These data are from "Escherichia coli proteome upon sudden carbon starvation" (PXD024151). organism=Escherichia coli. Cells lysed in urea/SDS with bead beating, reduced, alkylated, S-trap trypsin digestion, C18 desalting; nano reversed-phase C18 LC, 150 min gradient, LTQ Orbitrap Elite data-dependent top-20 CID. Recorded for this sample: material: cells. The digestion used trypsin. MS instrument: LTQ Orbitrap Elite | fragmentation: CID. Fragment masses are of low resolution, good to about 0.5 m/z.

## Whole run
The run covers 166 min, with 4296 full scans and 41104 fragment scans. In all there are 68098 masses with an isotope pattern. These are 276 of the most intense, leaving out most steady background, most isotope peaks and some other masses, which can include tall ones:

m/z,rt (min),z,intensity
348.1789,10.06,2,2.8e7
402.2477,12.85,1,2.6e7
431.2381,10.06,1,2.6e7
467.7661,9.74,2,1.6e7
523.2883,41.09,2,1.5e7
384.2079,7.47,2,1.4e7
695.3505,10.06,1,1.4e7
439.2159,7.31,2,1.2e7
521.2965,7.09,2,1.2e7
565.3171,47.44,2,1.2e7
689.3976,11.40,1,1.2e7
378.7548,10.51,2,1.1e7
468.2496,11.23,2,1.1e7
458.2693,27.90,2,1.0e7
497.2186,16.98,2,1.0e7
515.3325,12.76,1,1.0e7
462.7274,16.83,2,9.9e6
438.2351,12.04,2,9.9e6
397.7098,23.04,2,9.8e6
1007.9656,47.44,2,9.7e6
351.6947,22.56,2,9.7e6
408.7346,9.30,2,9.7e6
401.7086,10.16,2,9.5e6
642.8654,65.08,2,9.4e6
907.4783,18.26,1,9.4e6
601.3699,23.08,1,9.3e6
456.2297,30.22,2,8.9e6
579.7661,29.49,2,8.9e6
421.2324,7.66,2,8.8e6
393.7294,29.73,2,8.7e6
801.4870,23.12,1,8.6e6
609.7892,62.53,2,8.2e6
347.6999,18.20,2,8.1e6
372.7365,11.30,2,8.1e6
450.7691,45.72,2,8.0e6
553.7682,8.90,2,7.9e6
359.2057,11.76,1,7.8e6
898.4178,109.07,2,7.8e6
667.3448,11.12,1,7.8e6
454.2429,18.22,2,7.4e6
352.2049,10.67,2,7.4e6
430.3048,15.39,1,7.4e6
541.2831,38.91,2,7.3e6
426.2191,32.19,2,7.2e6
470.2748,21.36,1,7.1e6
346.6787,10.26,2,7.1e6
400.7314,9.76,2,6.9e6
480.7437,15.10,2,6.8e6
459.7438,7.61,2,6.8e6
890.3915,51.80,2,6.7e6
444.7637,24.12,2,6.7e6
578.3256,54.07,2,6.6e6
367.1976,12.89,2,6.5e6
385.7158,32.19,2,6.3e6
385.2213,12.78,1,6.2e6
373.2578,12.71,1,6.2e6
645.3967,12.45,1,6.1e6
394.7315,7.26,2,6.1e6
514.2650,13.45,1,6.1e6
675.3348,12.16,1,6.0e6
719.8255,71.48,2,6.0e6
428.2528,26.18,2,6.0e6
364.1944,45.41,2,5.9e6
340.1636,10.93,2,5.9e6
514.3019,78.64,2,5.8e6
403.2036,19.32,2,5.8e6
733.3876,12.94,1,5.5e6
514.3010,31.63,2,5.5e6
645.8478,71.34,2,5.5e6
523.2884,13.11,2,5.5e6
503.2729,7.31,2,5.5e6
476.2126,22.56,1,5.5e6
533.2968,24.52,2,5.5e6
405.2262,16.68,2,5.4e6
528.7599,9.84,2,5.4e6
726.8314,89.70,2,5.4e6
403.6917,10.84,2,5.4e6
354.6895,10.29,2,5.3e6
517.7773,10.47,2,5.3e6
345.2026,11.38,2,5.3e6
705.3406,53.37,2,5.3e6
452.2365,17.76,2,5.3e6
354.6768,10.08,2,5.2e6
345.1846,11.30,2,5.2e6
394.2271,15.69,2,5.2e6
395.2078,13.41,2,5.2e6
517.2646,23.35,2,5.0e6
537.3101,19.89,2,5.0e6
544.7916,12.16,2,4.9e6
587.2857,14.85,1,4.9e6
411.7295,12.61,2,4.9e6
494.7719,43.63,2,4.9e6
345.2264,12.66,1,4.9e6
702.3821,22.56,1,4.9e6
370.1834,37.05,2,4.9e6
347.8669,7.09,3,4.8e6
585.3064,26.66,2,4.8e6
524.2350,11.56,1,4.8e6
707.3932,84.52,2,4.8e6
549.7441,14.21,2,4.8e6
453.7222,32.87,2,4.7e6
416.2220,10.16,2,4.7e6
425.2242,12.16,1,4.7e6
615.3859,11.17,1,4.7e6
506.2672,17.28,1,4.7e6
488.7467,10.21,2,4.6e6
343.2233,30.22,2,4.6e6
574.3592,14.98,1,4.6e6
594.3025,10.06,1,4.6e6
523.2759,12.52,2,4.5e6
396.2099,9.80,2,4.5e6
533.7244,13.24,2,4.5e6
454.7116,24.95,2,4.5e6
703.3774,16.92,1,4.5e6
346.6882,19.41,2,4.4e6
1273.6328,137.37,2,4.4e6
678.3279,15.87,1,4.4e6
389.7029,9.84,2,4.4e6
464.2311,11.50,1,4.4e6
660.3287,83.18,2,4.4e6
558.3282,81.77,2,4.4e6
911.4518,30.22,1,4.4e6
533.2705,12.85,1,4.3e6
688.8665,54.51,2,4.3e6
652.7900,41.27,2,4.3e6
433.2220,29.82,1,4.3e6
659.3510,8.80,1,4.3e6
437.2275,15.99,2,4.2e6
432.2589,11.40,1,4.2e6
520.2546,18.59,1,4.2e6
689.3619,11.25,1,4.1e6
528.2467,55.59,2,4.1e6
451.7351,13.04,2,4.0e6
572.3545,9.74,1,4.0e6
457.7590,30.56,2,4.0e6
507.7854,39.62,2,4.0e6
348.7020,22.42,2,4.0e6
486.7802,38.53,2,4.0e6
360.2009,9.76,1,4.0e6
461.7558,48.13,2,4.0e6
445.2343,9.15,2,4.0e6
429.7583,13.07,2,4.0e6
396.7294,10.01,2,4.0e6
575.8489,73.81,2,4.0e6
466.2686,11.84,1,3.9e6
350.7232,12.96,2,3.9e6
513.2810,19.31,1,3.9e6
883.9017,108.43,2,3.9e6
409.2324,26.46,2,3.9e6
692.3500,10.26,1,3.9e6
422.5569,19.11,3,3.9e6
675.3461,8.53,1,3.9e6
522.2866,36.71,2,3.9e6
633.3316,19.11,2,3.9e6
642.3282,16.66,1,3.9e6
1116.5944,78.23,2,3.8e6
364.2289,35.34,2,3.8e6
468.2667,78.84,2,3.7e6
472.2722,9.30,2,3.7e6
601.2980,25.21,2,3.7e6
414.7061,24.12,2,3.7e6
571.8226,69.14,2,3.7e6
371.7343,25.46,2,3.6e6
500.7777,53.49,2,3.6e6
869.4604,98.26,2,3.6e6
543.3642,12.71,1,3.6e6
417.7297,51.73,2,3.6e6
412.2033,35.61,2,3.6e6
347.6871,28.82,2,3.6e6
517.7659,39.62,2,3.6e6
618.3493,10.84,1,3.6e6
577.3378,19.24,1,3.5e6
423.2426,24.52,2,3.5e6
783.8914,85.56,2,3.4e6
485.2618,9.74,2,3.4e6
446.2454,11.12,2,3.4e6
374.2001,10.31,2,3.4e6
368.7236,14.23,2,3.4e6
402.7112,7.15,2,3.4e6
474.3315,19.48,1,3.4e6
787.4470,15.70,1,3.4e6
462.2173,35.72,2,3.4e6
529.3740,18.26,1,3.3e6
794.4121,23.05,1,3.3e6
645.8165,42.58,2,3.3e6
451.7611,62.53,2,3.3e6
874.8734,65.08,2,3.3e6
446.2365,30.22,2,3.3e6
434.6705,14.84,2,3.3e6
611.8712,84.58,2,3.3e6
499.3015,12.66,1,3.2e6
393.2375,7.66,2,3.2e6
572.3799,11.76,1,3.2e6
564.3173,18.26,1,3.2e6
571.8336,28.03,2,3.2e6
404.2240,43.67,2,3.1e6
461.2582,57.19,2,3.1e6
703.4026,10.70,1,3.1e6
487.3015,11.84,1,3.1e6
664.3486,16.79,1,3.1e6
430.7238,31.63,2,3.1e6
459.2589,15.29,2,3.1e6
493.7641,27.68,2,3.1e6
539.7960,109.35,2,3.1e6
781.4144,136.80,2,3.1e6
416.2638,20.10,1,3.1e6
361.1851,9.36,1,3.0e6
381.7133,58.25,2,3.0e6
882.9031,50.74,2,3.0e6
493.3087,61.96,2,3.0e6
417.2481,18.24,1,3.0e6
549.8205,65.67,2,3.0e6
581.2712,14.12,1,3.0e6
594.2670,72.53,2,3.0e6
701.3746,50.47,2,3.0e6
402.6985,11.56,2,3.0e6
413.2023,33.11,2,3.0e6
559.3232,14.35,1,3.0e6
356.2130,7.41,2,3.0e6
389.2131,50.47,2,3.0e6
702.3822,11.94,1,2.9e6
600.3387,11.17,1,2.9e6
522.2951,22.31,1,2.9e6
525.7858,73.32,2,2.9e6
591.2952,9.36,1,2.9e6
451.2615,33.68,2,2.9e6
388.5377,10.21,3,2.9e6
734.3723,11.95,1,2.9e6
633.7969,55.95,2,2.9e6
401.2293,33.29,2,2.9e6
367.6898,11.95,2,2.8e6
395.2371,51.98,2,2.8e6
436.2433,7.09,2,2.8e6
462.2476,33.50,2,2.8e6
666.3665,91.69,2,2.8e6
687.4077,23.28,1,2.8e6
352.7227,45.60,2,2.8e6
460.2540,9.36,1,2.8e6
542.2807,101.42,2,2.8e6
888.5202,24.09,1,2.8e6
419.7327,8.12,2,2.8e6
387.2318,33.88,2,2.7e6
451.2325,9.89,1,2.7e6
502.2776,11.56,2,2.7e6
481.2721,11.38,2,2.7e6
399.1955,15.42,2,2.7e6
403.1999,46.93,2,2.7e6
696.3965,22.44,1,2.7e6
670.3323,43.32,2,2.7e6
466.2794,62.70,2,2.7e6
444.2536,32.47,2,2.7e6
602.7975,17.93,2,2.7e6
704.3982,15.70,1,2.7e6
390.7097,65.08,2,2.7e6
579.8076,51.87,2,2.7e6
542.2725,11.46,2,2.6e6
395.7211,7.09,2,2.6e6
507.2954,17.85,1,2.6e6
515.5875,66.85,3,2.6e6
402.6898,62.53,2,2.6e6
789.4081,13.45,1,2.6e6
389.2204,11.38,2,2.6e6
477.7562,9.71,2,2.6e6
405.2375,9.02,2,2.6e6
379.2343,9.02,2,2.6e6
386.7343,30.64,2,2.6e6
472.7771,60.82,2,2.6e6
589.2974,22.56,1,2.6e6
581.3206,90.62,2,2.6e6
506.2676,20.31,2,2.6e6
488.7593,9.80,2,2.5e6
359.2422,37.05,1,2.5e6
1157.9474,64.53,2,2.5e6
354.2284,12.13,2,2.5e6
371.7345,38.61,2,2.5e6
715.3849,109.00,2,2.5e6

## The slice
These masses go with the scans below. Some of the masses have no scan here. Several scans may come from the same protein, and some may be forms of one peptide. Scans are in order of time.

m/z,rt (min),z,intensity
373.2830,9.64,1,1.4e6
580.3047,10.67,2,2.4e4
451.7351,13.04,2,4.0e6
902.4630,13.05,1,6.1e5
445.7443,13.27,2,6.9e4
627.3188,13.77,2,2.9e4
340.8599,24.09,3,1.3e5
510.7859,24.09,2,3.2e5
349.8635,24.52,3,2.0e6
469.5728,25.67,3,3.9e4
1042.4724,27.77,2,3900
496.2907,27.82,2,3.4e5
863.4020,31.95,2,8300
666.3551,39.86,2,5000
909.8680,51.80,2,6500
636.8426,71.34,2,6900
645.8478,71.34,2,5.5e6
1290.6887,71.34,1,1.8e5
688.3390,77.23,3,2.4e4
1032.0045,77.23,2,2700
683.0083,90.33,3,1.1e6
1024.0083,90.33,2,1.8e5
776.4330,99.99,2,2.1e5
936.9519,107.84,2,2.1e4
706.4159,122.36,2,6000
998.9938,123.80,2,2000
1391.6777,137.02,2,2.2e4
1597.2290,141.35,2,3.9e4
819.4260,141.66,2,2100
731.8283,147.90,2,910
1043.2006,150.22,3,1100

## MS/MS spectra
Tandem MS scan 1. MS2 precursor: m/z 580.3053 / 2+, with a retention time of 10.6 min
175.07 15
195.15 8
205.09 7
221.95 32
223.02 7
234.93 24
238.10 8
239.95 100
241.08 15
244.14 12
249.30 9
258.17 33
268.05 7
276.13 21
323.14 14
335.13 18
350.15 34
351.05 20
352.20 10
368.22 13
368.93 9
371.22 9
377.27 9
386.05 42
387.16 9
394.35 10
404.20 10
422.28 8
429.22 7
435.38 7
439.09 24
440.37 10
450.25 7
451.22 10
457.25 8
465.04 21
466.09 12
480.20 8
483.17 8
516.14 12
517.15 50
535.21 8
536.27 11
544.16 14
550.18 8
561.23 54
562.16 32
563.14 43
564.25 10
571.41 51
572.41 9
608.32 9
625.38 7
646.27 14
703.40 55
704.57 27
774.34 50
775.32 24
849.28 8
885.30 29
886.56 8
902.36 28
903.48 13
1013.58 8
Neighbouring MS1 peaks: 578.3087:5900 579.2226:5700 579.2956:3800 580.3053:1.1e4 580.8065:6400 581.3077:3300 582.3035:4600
Match: EKQAGELQEK
Estimated confidence: very high
Close rivals: nothing close
Fragment ions: {"239.95": "b(2)-H2O", "258.17": "b(2)", "276.13": "y(2)", "368.22": "b(3)-H2O", "386.05": "b(3)", "387.16": "b(3) 13C", "404.20": "y(3)", "429.22": "a(4)", "439.09": "b(4)-H2O", "457.25": "b(4)", "517.15": "y(4)", "571.41": "precursor-H2O^2+", "625.38": "b(6)-H2O", "646.27": "y(5)", "703.40": "y(6)", "704.57": "y(6) 13C", "774.34": "y(7)", "775.32": "y(7) 13C", "885.30": "y(8)-NH3", "902.36": "y(8)", "903.48": "y(8) 13C", "1013.58": "b(9)"}

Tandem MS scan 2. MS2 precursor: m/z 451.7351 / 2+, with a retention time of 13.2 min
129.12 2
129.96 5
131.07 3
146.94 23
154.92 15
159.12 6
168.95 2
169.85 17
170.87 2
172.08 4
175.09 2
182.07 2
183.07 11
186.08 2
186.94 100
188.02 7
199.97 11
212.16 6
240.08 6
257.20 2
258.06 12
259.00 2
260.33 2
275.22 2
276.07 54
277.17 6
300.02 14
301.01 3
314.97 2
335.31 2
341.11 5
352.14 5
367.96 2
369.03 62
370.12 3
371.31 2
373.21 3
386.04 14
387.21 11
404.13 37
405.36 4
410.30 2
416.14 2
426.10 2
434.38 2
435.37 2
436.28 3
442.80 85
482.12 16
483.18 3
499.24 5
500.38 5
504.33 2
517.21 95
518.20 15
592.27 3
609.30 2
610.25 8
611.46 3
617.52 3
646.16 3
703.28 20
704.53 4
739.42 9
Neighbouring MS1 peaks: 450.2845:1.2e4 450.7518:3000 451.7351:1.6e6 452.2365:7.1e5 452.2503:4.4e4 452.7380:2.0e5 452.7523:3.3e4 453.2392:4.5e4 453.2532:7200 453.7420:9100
Relative to scan 1, the neutral mass is about 257.14 Da lighter. The peaks in common include that scan's y(2), y(3), y(4) and y(6). Shifted by that mass: that scan's b(4) to 199.97 (b(2) here).
Match: QAGELQEK
Estimated confidence: very high
Close rivals: nothing close
Fragment ions: {"129.96": "y(1)-NH3", "146.94": "y(1)", "172.08": "a(2)", "183.07": "b(2)-NH3", "199.97": "b(2)", "240.08": "b(3)-NH3", "258.06": "y(2)-H2O", "276.07": "y(2)", "352.14": "y(6)^2+", "369.03": "b(4)-NH3", "370.12": "b(4)-NH3 13C", "386.04": "b(4)", "404.13": "y(3)", "442.80": "precursor-H2O^2+", "482.12": "b(5)-NH3", "483.18": "b(5)-NH3 13C", "517.21": "y(4)", "518.20": "y(4) 13C", "609.30": "b(6)-H2O", "610.25": "b(6)-NH3", "703.28": "y(6)"}

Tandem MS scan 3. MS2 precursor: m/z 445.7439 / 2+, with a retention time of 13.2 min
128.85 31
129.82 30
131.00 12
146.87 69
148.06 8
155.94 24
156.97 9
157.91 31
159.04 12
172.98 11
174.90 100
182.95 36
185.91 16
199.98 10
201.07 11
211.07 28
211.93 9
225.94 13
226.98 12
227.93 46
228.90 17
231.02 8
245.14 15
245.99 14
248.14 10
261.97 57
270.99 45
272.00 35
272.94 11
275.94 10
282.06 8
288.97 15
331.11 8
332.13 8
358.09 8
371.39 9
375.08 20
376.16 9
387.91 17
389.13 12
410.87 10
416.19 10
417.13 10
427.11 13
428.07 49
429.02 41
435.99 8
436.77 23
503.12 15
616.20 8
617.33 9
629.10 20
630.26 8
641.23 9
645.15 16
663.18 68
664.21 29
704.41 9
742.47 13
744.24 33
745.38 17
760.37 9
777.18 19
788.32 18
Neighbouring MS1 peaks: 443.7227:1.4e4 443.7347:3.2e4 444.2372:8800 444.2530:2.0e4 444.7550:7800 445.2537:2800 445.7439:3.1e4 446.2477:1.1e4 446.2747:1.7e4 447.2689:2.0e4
Match: LNC(cam)KIDK
Estimated confidence: very high
Close rivals: nothing close
Fragment ions: {"128.85": "y(1)-H2O", "146.87": "y(1)", "199.98": "a(2)", "227.93": "b(2)", "261.97": "y(2)", "358.09": "y(3)-NH3", "375.08": "y(3)", "387.91": "b(3)", "436.77": "precursor-H2O^2+", "503.12": "y(4)", "629.10": "b(5)", "630.26": "b(5) 13C", "645.15": "y(5)-H2O", "663.18": "y(5)", "664.21": "y(5) 13C", "744.24": "b(6)", "745.38": "b(6) 13C", "777.18": "y(6)"}

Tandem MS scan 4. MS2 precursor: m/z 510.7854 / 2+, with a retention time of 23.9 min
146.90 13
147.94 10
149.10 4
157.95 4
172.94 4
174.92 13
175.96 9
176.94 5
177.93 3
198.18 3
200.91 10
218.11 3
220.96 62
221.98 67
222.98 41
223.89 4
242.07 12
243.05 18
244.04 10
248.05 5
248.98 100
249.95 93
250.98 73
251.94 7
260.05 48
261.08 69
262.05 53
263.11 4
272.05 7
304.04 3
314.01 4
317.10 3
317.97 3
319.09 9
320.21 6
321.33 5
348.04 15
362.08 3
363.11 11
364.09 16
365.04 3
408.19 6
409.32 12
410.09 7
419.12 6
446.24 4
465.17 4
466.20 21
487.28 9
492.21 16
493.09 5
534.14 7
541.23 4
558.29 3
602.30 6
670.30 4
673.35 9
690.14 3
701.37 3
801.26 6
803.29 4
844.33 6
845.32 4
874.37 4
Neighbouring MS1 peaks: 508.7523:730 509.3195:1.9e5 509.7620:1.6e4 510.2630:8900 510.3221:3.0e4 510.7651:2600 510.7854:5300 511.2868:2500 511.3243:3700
Match: (pyro)-QHVADRLAK
Estimated confidence: very high
Close rivals: nothing close
Fragment ions: {"146.90": "y(1)", "200.91": "y(2)-NH3 or b(4)-H2O^2+", "218.11": "y(2)", "220.96": "a(2)", "248.98": "b(2)", "348.04": "b(3)", "419.12": "b(4)", "487.28": "y(4)", "534.14": "b(5)", "602.30": "y(5)", "673.35": "y(6)", "690.14": "b(6)", "803.29": "b(7)", "874.37": "b(8)"}

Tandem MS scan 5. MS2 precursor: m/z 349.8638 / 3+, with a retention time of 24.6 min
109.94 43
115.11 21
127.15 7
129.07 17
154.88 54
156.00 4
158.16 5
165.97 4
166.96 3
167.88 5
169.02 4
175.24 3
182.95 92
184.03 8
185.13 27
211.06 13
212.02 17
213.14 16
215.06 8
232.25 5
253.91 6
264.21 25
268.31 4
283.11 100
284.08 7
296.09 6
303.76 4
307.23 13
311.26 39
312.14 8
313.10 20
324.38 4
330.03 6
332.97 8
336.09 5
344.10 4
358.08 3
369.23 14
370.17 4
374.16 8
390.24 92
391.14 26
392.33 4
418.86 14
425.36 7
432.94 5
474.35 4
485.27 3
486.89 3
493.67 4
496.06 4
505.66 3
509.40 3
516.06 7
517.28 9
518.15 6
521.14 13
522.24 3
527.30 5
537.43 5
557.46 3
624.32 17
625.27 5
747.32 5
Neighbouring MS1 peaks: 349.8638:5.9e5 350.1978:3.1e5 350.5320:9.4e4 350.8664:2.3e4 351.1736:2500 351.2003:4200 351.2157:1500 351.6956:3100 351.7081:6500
Match: LPGVEEYIK
Estimated confidence: moderate
Close rivals: nothing close
Fragment ions: {"129.07": "y(1)-H2O", "182.95": "a(2)", "211.06": "b(2)", "313.10": "b(6)^2+"}

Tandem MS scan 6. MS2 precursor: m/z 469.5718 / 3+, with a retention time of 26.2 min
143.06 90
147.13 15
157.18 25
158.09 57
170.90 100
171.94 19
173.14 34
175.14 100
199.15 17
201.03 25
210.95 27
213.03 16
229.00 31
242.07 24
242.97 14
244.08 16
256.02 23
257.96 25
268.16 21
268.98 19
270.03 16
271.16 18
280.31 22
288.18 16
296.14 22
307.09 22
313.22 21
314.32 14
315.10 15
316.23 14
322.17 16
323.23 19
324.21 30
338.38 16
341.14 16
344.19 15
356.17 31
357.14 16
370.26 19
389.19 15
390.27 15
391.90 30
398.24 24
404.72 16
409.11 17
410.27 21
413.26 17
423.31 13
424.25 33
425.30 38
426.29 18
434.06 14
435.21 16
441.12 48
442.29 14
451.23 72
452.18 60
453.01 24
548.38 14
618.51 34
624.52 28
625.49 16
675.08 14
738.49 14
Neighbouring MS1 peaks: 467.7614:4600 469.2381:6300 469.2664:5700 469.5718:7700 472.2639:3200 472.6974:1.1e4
Match: GLISDPDLNGSYR
Estimated confidence: low
Close rivals: nothing close
Fragment ions: {"143.06": "a(2)", "175.14": "y(1)", "338.38": "y(2)", "425.30": "y(3)"}

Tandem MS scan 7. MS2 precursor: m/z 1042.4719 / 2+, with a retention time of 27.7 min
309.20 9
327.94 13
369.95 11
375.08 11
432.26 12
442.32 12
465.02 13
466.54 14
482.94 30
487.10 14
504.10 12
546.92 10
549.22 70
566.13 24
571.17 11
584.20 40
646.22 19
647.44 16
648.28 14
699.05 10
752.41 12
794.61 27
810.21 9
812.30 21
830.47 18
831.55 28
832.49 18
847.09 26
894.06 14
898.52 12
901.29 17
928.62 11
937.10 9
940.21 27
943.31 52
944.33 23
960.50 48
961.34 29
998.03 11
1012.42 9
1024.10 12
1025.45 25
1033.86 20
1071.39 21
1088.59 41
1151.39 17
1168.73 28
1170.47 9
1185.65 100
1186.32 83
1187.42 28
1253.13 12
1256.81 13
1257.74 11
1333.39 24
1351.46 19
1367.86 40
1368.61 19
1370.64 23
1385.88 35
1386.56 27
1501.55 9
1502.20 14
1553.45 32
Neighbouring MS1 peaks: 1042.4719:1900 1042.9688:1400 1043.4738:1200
Match: (pyro)-QENQTDEAPKENANSAQAR
Estimated confidence: very high
Close rivals: nothing close
Fragment ions: {"566.13": "b(5)-H2O", "584.20": "b(5)", "646.22": "y(6)", "810.21": "b(7)-H2O", "831.55": "y(8)", "832.49": "y(8) 13C", "960.50": "y(9)", "961.34": "y(9) 13C", "1088.59": "y(10)", "1185.65": "y(11)", "1256.81": "y(12)", "1257.74": "y(12) 13C", "1367.86": "b(12)", "1368.61": "y(13)-NH3", "1385.88": "y(13)"}

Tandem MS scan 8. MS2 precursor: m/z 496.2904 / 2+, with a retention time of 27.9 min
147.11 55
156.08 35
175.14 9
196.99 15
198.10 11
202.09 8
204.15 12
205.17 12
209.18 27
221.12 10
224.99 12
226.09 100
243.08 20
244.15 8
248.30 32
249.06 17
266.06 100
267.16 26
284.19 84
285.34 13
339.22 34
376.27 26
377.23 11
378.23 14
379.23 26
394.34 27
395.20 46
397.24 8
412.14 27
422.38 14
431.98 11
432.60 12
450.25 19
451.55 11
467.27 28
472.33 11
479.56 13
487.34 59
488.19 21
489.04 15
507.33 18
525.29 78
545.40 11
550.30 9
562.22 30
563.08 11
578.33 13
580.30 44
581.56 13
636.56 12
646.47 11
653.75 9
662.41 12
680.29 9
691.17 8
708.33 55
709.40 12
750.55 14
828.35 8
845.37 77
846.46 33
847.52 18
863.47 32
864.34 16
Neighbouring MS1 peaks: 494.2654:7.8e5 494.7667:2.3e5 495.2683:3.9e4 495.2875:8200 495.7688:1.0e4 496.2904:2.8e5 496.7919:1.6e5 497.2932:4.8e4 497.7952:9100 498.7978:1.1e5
Match: (pyro)-QLNKLQHK
Estimated confidence: very high
Close rivals: nothing close
Fragment ions: {"147.11": "y(1)", "224.99": "b(2)", "266.06": "y(2)-H2O", "284.19": "y(2)", "339.22": "b(3)", "395.20": "y(3)-NH3", "412.14": "y(3)", "450.25": "b(4)-NH3", "467.27": "b(4)", "487.34": "precursor-H2O^2+", "525.29": "y(4)", "580.30": "b(5)", "708.33": "b(6)", "709.40": "b(6) 13C", "845.37": "b(7)", "846.46": "b(7) 13C"}

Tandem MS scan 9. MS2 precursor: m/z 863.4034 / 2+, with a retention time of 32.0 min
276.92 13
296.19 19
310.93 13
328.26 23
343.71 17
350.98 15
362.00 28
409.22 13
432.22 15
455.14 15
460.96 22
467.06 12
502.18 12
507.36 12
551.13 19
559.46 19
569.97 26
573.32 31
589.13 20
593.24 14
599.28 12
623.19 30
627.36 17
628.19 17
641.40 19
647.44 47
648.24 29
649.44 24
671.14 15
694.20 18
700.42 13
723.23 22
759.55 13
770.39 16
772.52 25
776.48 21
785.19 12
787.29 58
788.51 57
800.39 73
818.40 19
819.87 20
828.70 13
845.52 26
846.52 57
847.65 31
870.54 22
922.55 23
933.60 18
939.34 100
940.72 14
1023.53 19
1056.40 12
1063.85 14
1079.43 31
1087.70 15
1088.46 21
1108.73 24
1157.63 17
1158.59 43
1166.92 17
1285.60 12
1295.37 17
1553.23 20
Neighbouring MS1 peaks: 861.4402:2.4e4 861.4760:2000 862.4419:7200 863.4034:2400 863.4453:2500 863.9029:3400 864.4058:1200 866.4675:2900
Match: LAQQQAM(ox)YESQQER
Estimated confidence: very high
Close rivals: nothing close
Fragment ions: {"296.19": "b(3)-NH3", "432.22": "y(3)", "623.19": "b(6)-NH3", "647.44": "y(5)", "770.39": "b(7)-NH3", "787.29": "b(7)", "939.34": "y(7)", "1079.43": "b(9)", "1285.60": "y(10)"}

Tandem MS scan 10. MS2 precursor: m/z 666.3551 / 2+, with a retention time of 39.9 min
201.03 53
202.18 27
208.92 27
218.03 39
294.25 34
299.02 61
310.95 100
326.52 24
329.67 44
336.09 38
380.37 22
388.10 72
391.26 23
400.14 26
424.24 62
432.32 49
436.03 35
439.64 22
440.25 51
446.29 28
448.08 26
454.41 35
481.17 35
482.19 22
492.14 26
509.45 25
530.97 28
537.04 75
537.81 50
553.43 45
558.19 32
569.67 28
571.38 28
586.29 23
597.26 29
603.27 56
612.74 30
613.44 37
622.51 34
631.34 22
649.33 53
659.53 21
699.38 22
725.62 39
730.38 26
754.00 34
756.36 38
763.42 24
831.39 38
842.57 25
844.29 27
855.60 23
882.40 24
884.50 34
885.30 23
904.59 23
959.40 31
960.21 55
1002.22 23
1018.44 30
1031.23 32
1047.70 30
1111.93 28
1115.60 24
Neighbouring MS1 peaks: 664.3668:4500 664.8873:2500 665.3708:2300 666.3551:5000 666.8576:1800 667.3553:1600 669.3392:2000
Match: GC(cam)ETKPITGLAGK
Estimated confidence: high
Close rivals: nothing close
Fragment ions: {"218.03": "b(2)", "388.10": "y(4)", "448.08": "b(4)", "558.19": "b(5)-H2O or y(11)^2+", "659.53": "y(7)", "756.36": "y(8)", "884.50": "y(9)"}

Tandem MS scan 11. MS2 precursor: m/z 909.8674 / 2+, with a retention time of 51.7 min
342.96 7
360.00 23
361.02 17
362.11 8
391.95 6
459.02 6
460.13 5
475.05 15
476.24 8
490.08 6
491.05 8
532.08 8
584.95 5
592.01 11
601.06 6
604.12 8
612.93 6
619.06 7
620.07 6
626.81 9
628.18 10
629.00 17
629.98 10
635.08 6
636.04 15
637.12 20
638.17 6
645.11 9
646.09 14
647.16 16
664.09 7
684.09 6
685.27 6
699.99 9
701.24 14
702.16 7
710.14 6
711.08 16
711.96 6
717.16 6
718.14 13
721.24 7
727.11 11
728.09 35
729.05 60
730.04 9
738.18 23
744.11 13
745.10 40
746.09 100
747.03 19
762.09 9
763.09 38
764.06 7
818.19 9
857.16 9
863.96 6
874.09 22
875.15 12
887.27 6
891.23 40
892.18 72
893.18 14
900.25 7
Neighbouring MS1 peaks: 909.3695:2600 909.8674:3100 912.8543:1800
Match: unidentified

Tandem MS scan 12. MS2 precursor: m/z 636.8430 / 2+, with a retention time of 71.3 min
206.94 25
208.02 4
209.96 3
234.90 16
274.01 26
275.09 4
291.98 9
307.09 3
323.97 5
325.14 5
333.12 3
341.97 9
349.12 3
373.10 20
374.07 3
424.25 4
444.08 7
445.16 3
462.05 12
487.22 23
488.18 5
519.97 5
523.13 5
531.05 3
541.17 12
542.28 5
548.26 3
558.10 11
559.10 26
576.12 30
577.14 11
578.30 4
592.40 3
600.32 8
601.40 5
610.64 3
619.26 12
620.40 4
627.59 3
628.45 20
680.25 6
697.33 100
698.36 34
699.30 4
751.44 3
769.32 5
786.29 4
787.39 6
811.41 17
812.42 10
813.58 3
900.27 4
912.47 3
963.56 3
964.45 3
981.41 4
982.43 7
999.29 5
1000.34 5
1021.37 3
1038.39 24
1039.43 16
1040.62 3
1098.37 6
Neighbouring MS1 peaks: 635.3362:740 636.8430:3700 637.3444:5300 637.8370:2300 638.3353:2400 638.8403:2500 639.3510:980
Match: AYGS(-h2o)TNPINVVR
Estimated confidence: moderate
Close rivals: AYGST(-h2o)NPINVVR - very low
Fragment ions for the first candidate: {"206.94": "a(2)", "234.90": "b(2)", "274.01": "y(2) or b(3)-H2O", "291.98": "b(3)", "349.12": "y(6)^2+", "373.10": "y(3)", "374.07": "y(3) 13C", "444.08": "b(5)-H2O", "462.05": "b(5)", "487.22": "y(4)", "488.18": "y(4) 13C", "558.10": "b(6)-H2O", "559.10": "b(6)-NH3", "576.12": "b(6)", "577.14": "b(6) 13C", "600.32": "y(5)", "628.45": "precursor-NH3^2+", "680.25": "y(6)-NH3", "697.33": "y(6)", "698.36": "y(6) 13C", "786.29": "b(8)", "811.41": "y(7)", "812.42": "y(7) 13C", "900.27": "b(9)", "912.47": "y(8)", "964.45": "y(9)-NH3", "999.29": "b(10)", "1021.37": "y(10)-NH3", "1038.39": "y(10)", "1039.43": "y(10) 13C", "1098.37": "b(11)"}

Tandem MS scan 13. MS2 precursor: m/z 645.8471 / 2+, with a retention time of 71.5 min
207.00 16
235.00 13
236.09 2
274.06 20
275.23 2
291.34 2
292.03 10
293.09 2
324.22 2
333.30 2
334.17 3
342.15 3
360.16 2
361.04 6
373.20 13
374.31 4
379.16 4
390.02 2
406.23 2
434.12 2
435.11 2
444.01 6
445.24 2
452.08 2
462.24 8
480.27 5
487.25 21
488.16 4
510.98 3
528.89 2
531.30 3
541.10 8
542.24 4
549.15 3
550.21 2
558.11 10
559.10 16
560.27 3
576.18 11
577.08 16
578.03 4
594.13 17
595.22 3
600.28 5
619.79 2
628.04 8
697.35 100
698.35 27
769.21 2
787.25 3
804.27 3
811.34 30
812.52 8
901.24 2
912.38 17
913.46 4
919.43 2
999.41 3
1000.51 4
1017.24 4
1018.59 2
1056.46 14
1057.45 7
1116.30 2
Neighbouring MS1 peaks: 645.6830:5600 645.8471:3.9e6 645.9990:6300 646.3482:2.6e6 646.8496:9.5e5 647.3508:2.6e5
Match: AYGSTNPINVVR
Estimated confidence: very high
Close rivals: nothing close
Fragment ions: {"207.00": "a(2)", "235.00": "b(2)", "274.06": "y(2) or b(3)-H2O", "292.03": "b(3)", "361.04": "b(4)-H2O", "373.20": "y(3)", "374.31": "y(3) 13C", "379.16": "b(4)", "406.23": "y(7)^2+", "452.08": "a(5)", "462.24": "b(5)-H2O", "487.25": "y(4)", "488.16": "y(4) 13C", "528.89": "y(10)^2+", "576.18": "b(6)-H2O", "577.08": "b(6)-NH3", "578.03": "b(6)-NH3 13C", "594.13": "b(6)", "595.22": "b(6) 13C", "600.28": "y(5)", "697.35": "y(6)", "698.35": "y(6) 13C", "787.25": "b(8)-NH3", "804.27": "b(8)", "811.34": "y(7)", "812.52": "y(7) 13C", "912.38": "y(8)", "913.46": "y(8) 13C", "1000.51": "b(10)-NH3", "1056.46": "y(10)", "1057.45": "y(10) 13C"}

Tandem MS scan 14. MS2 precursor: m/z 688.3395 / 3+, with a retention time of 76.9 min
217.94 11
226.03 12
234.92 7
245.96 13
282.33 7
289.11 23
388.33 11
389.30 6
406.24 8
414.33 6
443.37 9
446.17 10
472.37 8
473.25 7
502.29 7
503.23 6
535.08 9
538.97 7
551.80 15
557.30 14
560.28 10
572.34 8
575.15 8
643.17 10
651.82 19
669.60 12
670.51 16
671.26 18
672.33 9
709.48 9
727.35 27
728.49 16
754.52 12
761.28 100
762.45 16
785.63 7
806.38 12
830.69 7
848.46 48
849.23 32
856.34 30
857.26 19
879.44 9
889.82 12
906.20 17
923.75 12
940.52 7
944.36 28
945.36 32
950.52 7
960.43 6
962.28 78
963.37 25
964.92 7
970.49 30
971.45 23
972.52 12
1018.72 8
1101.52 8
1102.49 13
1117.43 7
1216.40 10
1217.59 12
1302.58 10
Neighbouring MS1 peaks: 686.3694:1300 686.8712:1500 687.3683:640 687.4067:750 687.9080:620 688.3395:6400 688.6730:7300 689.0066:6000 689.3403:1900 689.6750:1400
Match: RATIDGLENMNSPEM(ox)VAAK
Estimated confidence: very high
Close rivals: nothing close
Fragment ions: {"217.94": "y(2)", "289.11": "y(3)", "388.33": "y(4)", "414.33": "a(4)", "535.08": "y(5)", "557.30": "b(5)", "651.82": "b(12)^2+", "709.48": "b(7)-H2O", "727.35": "b(7)", "728.49": "b(7) 13C", "761.28": "y(7)", "762.45": "y(7) 13C", "848.46": "y(8)", "856.34": "b(8)", "857.26": "b(8) 13C", "923.75": "b(17)^2+", "962.28": "y(9)", "963.37": "y(9) 13C", "970.49": "b(9)", "971.45": "b(9) 13C", "1101.52": "b(10)", "1302.58": "b(12)"}

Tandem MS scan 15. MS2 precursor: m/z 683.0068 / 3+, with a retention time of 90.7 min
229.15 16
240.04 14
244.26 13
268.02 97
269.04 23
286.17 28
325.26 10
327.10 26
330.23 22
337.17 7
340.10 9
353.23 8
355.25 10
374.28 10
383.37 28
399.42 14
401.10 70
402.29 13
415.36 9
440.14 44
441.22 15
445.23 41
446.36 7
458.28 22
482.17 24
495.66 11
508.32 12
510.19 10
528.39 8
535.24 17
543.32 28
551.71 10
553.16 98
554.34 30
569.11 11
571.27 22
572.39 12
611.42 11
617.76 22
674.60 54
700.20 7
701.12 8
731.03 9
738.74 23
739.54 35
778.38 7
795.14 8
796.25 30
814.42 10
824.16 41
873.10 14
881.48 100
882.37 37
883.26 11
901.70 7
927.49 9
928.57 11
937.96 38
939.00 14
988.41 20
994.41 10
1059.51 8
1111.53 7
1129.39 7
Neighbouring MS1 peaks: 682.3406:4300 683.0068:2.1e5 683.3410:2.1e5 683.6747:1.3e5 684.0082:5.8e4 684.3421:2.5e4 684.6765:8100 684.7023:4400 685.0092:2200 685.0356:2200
Match: ATIDGLENMNSPEMVAAKR
Estimated confidence: very high
Close rivals: nothing close
Fragment ions: {"286.17": "b(3)", "374.28": "y(3)", "401.10": "b(4)", "402.29": "b(4) 13C", "440.14": "b(5)-H2O", "441.22": "b(5)-H2O 13C", "445.23": "y(4)", "446.36": "y(4) 13C", "458.28": "b(5)", "551.71": "y(10)^2+", "553.16": "b(6)-H2O", "554.34": "b(6)-H2O 13C", "571.27": "b(6)", "617.76": "y(11)^2+", "674.60": "y(12)^2+", "700.20": "b(7)", "738.74": "y(13)^2+", "796.25": "b(8)-H2O", "814.42": "b(8)", "824.16": "y(15)^2+", "873.10": "b(17)^2+", "881.48": "y(16)^2+", "937.96": "y(17)^2+", "988.41": "y(9) or y(18)^2+", "1059.51": "b(10)", "1129.39": "b(11)-NH3"}

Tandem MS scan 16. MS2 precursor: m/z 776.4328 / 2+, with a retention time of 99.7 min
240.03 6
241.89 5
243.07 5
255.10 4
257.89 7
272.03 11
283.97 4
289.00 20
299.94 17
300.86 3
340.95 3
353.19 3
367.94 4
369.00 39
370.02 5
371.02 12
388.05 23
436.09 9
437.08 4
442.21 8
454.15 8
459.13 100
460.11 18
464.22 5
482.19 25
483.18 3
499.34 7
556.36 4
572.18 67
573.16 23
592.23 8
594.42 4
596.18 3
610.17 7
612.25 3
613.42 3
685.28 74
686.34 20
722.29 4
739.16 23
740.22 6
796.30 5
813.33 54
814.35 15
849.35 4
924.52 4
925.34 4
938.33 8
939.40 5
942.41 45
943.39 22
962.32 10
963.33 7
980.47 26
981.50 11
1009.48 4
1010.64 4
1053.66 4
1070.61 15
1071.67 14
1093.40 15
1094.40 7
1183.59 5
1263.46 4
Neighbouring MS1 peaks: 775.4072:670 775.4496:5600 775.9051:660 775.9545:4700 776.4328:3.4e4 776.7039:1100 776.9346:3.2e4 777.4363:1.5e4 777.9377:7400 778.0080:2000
Match: (pyro)-QAGELQEKLIAVNR
Estimated confidence: very high
Close rivals: nothing close
Fragment ions: {"240.03": "b(3)", "272.03": "y(2)-NH3", "289.00": "y(2)", "340.95": "a(4)", "369.00": "b(4)", "371.02": "y(3)-NH3", "388.05": "y(3)", "454.15": "a(5)", "459.13": "y(4)", "460.11": "y(4) 13C", "482.19": "b(5)", "483.18": "b(5) 13C", "572.18": "y(5)", "573.16": "y(5) 13C", "610.17": "b(6)", "685.28": "y(6)", "686.34": "y(6) 13C", "722.29": "b(7)-NH3", "739.16": "b(7)", "740.22": "b(7) 13C", "796.30": "y(7)-NH3", "813.33": "y(7)", "814.35": "y(7) 13C", "849.35": "b(8)-H2O", "924.52": "y(8)-H2O", "925.34": "y(8)-NH3", "942.41": "y(8)", "943.39": "y(8) 13C", "962.32": "b(9)-H2O", "980.47": "b(9)", "981.50": "b(9) 13C", "1070.61": "y(9)", "1093.40": "b(10)", "1094.40": "b(10) 13C", "1183.59": "y(10)", "1263.46": "b(12)"}

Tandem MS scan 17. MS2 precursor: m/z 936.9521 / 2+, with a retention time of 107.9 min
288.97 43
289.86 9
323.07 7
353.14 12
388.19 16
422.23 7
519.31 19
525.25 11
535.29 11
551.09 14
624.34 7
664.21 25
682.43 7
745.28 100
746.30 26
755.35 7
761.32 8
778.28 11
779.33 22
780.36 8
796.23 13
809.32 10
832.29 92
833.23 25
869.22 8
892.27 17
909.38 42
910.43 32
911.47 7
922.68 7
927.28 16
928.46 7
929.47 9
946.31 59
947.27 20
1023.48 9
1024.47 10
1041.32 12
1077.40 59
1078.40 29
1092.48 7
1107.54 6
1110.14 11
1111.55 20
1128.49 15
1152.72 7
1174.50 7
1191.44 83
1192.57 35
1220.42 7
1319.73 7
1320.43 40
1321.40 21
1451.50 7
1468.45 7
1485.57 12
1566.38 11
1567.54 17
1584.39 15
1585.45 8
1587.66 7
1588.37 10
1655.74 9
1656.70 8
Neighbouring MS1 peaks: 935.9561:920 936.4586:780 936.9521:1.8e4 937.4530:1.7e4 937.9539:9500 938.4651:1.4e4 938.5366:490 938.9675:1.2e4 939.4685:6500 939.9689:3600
Match: ATID(-h2o)GLENMNSPEMVAAK
Estimated confidence: low
Close rivals: AT(-h2o)IDGLENMNSPEMVAAK - very low
Fragment ions for the first candidate: {"288.97": "y(3)", "388.19": "y(4)", "422.23": "b(5)-H2O", "519.31": "y(5)", "525.25": "a(6)", "535.29": "b(6)-H2O", "664.21": "b(7)-H2O", "682.43": "b(7)", "745.28": "y(7)", "746.30": "y(7) 13C", "778.28": "b(8)-H2O", "779.33": "b(8)-NH3", "780.36": "b(8)-NH3 13C", "796.23": "b(8)", "832.29": "y(8)", "833.23": "y(8) 13C", "892.27": "y(17)-H2O^2+", "909.38": "b(9)-H2O", "927.28": "b(9)", "928.46": "b(9) 13C", "946.31": "y(9)", "947.27": "y(9) 13C", "1041.32": "b(10)", "1077.40": "y(10)", "1078.40": "y(10) 13C", "1128.49": "b(11)", "1174.50": "y(11)-NH3", "1191.44": "y(11)", "1192.57": "y(11) 13C", "1320.43": "y(12)", "1321.40": "y(12) 13C", "1468.45": "b(14)-NH3", "1485.57": "b(14)", "1567.54": "b(15)-NH3", "1587.66": "y(15)", "1655.74": "b(16)", "1656.70": "b(16) 13C"}

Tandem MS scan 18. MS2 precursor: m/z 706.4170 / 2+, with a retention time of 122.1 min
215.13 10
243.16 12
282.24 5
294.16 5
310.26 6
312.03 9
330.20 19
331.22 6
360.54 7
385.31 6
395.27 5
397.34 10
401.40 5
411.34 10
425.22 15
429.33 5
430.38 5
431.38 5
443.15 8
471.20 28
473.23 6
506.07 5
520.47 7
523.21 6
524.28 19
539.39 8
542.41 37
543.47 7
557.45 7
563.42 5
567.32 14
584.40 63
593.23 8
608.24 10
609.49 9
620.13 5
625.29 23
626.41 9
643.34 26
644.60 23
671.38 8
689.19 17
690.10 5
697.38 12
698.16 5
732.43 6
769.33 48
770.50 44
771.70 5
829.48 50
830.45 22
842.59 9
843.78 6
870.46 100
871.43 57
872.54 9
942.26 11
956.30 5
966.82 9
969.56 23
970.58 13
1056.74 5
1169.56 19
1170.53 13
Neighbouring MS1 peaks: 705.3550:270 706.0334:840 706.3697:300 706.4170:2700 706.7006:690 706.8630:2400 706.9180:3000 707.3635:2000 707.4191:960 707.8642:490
Match: IESLVTPAELALR
Estimated confidence: high
Close rivals: nothing close
Fragment ions: {"215.13": "a(2)", "243.16": "b(2)", "330.20": "b(3)", "385.31": "y(7)^2+", "425.22": "b(4)-H2O", "443.15": "b(4)", "524.28": "b(5)-H2O", "542.41": "b(5)", "543.47": "b(5) 13C", "625.29": "b(6)-H2O", "626.41": "b(6)-H2O 13C", "643.34": "b(6)", "697.38": "precursor-H2O^2+", "769.33": "y(7)", "870.46": "y(8)", "871.43": "y(8) 13C", "969.56": "y(9)", "970.58": "y(9) 13C", "1169.56": "y(11)", "1170.53": "y(11) 13C"}

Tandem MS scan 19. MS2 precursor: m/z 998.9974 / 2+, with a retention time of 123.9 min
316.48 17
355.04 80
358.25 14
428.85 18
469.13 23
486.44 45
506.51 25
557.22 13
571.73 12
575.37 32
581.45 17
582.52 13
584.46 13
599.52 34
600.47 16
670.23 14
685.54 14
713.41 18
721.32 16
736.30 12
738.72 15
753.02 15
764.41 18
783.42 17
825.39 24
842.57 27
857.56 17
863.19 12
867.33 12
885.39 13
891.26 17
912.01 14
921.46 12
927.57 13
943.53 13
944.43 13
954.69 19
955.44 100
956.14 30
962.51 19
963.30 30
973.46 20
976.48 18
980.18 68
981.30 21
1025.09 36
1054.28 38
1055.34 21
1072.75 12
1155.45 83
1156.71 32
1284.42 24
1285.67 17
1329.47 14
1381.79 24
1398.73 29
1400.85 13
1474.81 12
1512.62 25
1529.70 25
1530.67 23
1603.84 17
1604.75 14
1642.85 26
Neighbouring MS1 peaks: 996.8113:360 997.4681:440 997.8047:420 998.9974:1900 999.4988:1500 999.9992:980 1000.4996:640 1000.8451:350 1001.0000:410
Match: LIQLMNETVDGDYQT(-h2o)FK
Estimated confidence: low
Close rivals: LIQLMNETVDGD(-h2o)YQTFK - very low; LIQLMNETVD(-h2o)GDYQTFK - very low
Fragment ions for the first candidate: {"355.04": "b(3)", "581.45": "b(5)-H2O", "599.52": "b(5)", "600.47": "b(5) 13C", "685.54": "a(6)", "713.41": "b(6)", "783.42": "y(6)", "825.39": "b(7)-NH3", "842.57": "b(7)", "943.53": "b(8)", "955.44": "y(8)", "1054.28": "y(9)", "1055.34": "y(9) 13C", "1155.45": "y(10)", "1284.42": "y(11)", "1329.47": "b(12)", "1398.73": "y(12)", "1474.81": "b(13)-H2O", "1512.62": "y(13)-NH3", "1529.70": "y(13)", "1530.67": "y(13) 13C", "1603.84": "b(14)-NH3", "1604.75": "b(14)-NH3 13C", "1642.85": "y(14)"}

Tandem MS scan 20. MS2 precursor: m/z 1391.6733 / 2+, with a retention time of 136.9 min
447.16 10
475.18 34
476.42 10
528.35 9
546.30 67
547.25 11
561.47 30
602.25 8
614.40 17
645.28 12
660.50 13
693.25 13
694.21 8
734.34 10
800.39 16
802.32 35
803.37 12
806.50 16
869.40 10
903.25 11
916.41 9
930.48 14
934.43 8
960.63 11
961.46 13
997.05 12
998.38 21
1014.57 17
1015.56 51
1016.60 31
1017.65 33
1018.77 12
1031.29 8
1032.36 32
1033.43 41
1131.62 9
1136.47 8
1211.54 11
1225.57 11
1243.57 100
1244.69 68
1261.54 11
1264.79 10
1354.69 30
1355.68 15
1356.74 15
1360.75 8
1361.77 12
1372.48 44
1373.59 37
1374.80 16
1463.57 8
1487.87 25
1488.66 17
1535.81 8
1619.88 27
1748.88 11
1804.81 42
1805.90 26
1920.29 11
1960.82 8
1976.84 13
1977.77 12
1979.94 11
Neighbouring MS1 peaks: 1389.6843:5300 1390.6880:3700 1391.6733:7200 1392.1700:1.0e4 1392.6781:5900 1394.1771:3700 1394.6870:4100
Match: (pyro)-QTVYAFLGDGEMDEPESKGAITIATR
Estimated confidence: very high
Close rivals: nothing close
Fragment ions: {"447.16": "a(4)", "475.18": "b(4)", "528.35": "b(5)-H2O", "546.30": "b(5)", "547.25": "b(5) 13C", "561.47": "y(5)", "693.25": "b(6)", "802.32": "y(8)", "803.37": "y(8) 13C", "806.50": "b(7)", "903.25": "y(17)^2+", "930.48": "y(9)", "960.63": "y(18)^2+ or b(9)-H2O", "961.46": "b(9)-NH3", "1017.65": "y(10)", "1018.77": "y(10) 13C", "1136.47": "a(11)", "1243.57": "y(12)", "1244.69": "y(12) 13C", "1372.48": "y(13)", "1373.59": "y(13) 13C", "1487.87": "y(14)", "1804.81": "y(17)", "1805.90": "y(17) 13C", "1976.84": "y(19)", "1977.77": "y(19) 13C"}

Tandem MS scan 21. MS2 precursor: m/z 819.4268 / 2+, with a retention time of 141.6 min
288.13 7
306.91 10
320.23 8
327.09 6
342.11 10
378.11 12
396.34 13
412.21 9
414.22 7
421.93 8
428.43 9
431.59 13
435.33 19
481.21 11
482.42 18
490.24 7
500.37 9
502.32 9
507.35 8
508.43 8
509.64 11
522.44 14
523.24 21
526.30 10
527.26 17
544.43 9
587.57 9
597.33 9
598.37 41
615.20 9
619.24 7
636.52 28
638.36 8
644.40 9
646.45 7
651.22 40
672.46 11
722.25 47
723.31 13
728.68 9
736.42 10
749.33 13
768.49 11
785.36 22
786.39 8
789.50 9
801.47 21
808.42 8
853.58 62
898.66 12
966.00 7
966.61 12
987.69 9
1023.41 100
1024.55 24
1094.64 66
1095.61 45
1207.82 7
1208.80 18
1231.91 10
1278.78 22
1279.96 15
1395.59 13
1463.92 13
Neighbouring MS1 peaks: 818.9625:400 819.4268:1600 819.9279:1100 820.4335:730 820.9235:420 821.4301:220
Match: NGSTAIAGIMAESFLR
Estimated confidence: very high
Close rivals: nothing close
Fragment ions: {"288.13": "y(2)", "342.11": "b(4)-H2O", "414.22": "b(5)-NH3", "435.33": "y(3)", "522.44": "y(4)", "526.30": "b(6)-H2O", "527.26": "b(6)-NH3", "544.43": "b(6)", "597.33": "b(7)-H2O", "598.37": "b(7)-NH3", "615.20": "b(7)", "651.22": "y(5)", "672.46": "b(8)", "722.25": "y(6)", "723.31": "y(6) 13C", "768.49": "b(9)-NH3", "785.36": "b(9)", "786.39": "b(9) 13C", "853.58": "y(7)", "966.61": "y(8)", "987.69": "b(11)", "1023.41": "y(9)", "1024.55": "y(9) 13C", "1094.64": "y(10)", "1095.61": "y(10) 13C", "1207.82": "y(11)", "1278.78": "y(12)", "1279.96": "y(12) 13C", "1463.92": "b(15)"}

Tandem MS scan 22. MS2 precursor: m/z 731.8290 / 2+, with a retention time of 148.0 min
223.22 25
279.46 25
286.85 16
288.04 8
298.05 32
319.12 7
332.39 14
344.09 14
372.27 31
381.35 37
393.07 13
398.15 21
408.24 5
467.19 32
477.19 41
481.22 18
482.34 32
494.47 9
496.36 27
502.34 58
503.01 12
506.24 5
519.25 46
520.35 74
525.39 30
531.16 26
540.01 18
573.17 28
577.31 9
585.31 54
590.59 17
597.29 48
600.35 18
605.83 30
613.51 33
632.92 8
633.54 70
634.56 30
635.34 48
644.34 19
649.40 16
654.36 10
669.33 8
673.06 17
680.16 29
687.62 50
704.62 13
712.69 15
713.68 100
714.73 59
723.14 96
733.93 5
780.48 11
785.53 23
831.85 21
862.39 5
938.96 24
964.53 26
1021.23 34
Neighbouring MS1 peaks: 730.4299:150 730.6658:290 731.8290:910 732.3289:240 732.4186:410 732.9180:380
Match: no peptide assigned

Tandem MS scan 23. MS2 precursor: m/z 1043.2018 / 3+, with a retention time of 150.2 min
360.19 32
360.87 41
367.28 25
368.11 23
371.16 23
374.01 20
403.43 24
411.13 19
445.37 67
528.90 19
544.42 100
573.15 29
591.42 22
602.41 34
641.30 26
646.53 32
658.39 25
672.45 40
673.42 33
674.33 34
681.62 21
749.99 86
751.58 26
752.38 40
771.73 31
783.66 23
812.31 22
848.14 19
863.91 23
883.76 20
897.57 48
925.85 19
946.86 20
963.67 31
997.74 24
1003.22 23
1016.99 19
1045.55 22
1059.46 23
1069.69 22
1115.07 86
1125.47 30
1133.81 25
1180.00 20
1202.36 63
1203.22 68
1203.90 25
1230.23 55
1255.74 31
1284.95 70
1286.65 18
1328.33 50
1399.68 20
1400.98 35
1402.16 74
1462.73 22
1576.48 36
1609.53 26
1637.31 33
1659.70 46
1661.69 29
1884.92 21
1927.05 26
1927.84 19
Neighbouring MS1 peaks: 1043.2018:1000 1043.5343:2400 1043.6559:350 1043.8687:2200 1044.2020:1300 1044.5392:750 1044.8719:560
Match: VPYIAQVMNDAPAVASTDYMKLFAEQVR
Estimated confidence: high
Close rivals: nothing close
Fragment ions: {"360.19": "b(3)", "544.42": "b(5)", "602.41": "y(5)", "672.45": "b(6)", "963.67": "y(17)^2+", "1069.69": "b(20)^2+", "1133.81": "b(21)^2+", "1284.95": "y(10)", "1328.33": "y(24)^2+", "1399.68": "y(11)"}

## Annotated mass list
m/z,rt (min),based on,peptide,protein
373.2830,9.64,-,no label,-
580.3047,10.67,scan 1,EKQAGELQEK,rpsE
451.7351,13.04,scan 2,QAGELQEK,rpsE
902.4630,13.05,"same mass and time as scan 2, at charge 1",QAGELQEK,rpsE
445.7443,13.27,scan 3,LNC(cam)KIDK,atpH
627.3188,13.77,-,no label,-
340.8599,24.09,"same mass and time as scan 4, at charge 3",(pyro)-QHVADRLAK,yfiA
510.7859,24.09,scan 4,(pyro)-QHVADRLAK,yfiA
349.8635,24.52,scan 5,LPGVEEYIK (uncertain),"selD, if the peptide is right"
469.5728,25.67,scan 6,GLISDPDLNGSYR (only a guess),"aroH, if the peptide is right"
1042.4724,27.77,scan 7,(pyro)-QENQTDEAPKENANSAQAR,yheS
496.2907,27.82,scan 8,(pyro)-QLNKLQHK,yfiA
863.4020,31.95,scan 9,LAQQQAM(ox)YESQQER,yheS
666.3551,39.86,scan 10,GC(cam)ETKPITGLAGK,waaQ
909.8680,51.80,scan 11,no label,-
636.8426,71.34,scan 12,AYGS(-h2o)TNPINVVR (site uncertain),rpsE
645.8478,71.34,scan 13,AYGSTNPINVVR,rpsE
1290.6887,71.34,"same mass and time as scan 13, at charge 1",AYGSTNPINVVR,rpsE
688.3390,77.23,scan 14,RATIDGLENMNSPEM(ox)VAAK,rpsE
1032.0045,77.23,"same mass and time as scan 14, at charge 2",RATIDGLENMNSPEM(ox)VAAK,rpsE
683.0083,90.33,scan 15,ATIDGLENMNSPEMVAAKR,rpsE
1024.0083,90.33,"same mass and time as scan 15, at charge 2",ATIDGLENMNSPEMVAAKR,rpsE
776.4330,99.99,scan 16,(pyro)-QAGELQEKLIAVNR,rpsE
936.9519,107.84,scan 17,ATID(-h2o)GLENMNSPEMVAAK (site uncertain),rpsE
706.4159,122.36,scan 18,IESLVTPAELALR,aroH
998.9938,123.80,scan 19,LIQLMNETVDGDYQT(-h2o)FK (site uncertain),aceE
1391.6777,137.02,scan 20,(pyro)-QTVYAFLGDGEMDEPESKGAITIATR,aceE
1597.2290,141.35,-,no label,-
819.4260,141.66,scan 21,NGSTAIAGIMAESFLR,aroH
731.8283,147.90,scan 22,no label,-
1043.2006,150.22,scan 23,VPYIAQVMNDAPAVASTDYMKLFAEQVR,aceE

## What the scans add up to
- Scans 1, 2, 12, 13, 14, 15, 16 and 17: 7 peptides of Small ribosomal subunit protein uS5 (rpsE, P0A7W3). These scans cover residues 5-20 and 127-157 of its 167 residues.
- Scans 4 and 8: 2 peptides of Ribosome-associated factor Y (yfiA, P0AD51). These scans cover residues 18-26 and 84-91 of its 113 residues.
- Scans 7 and 9: 2 peptides of Probable ATP-binding protein YheS (yheS, P63390). These scans cover residues 242-255 and 525-543 of its 637 residues.
- Scans 18 and 21: 2 peptides of Phospho-2-dehydro-3-deoxyheptonate aldolase, Trp-sensitive (aroH, P00887). These scans cover residues 12-24 and 290-305 of its 348 residues. Scan 6 may belong here too.
- Scans 19, 20 and 23: 3 peptides of Pyruvate dehydrogenase E1 component (aceE, P0AFG9). These scans cover residues 223-248, 311-327 and 786-813 of its 887 residues.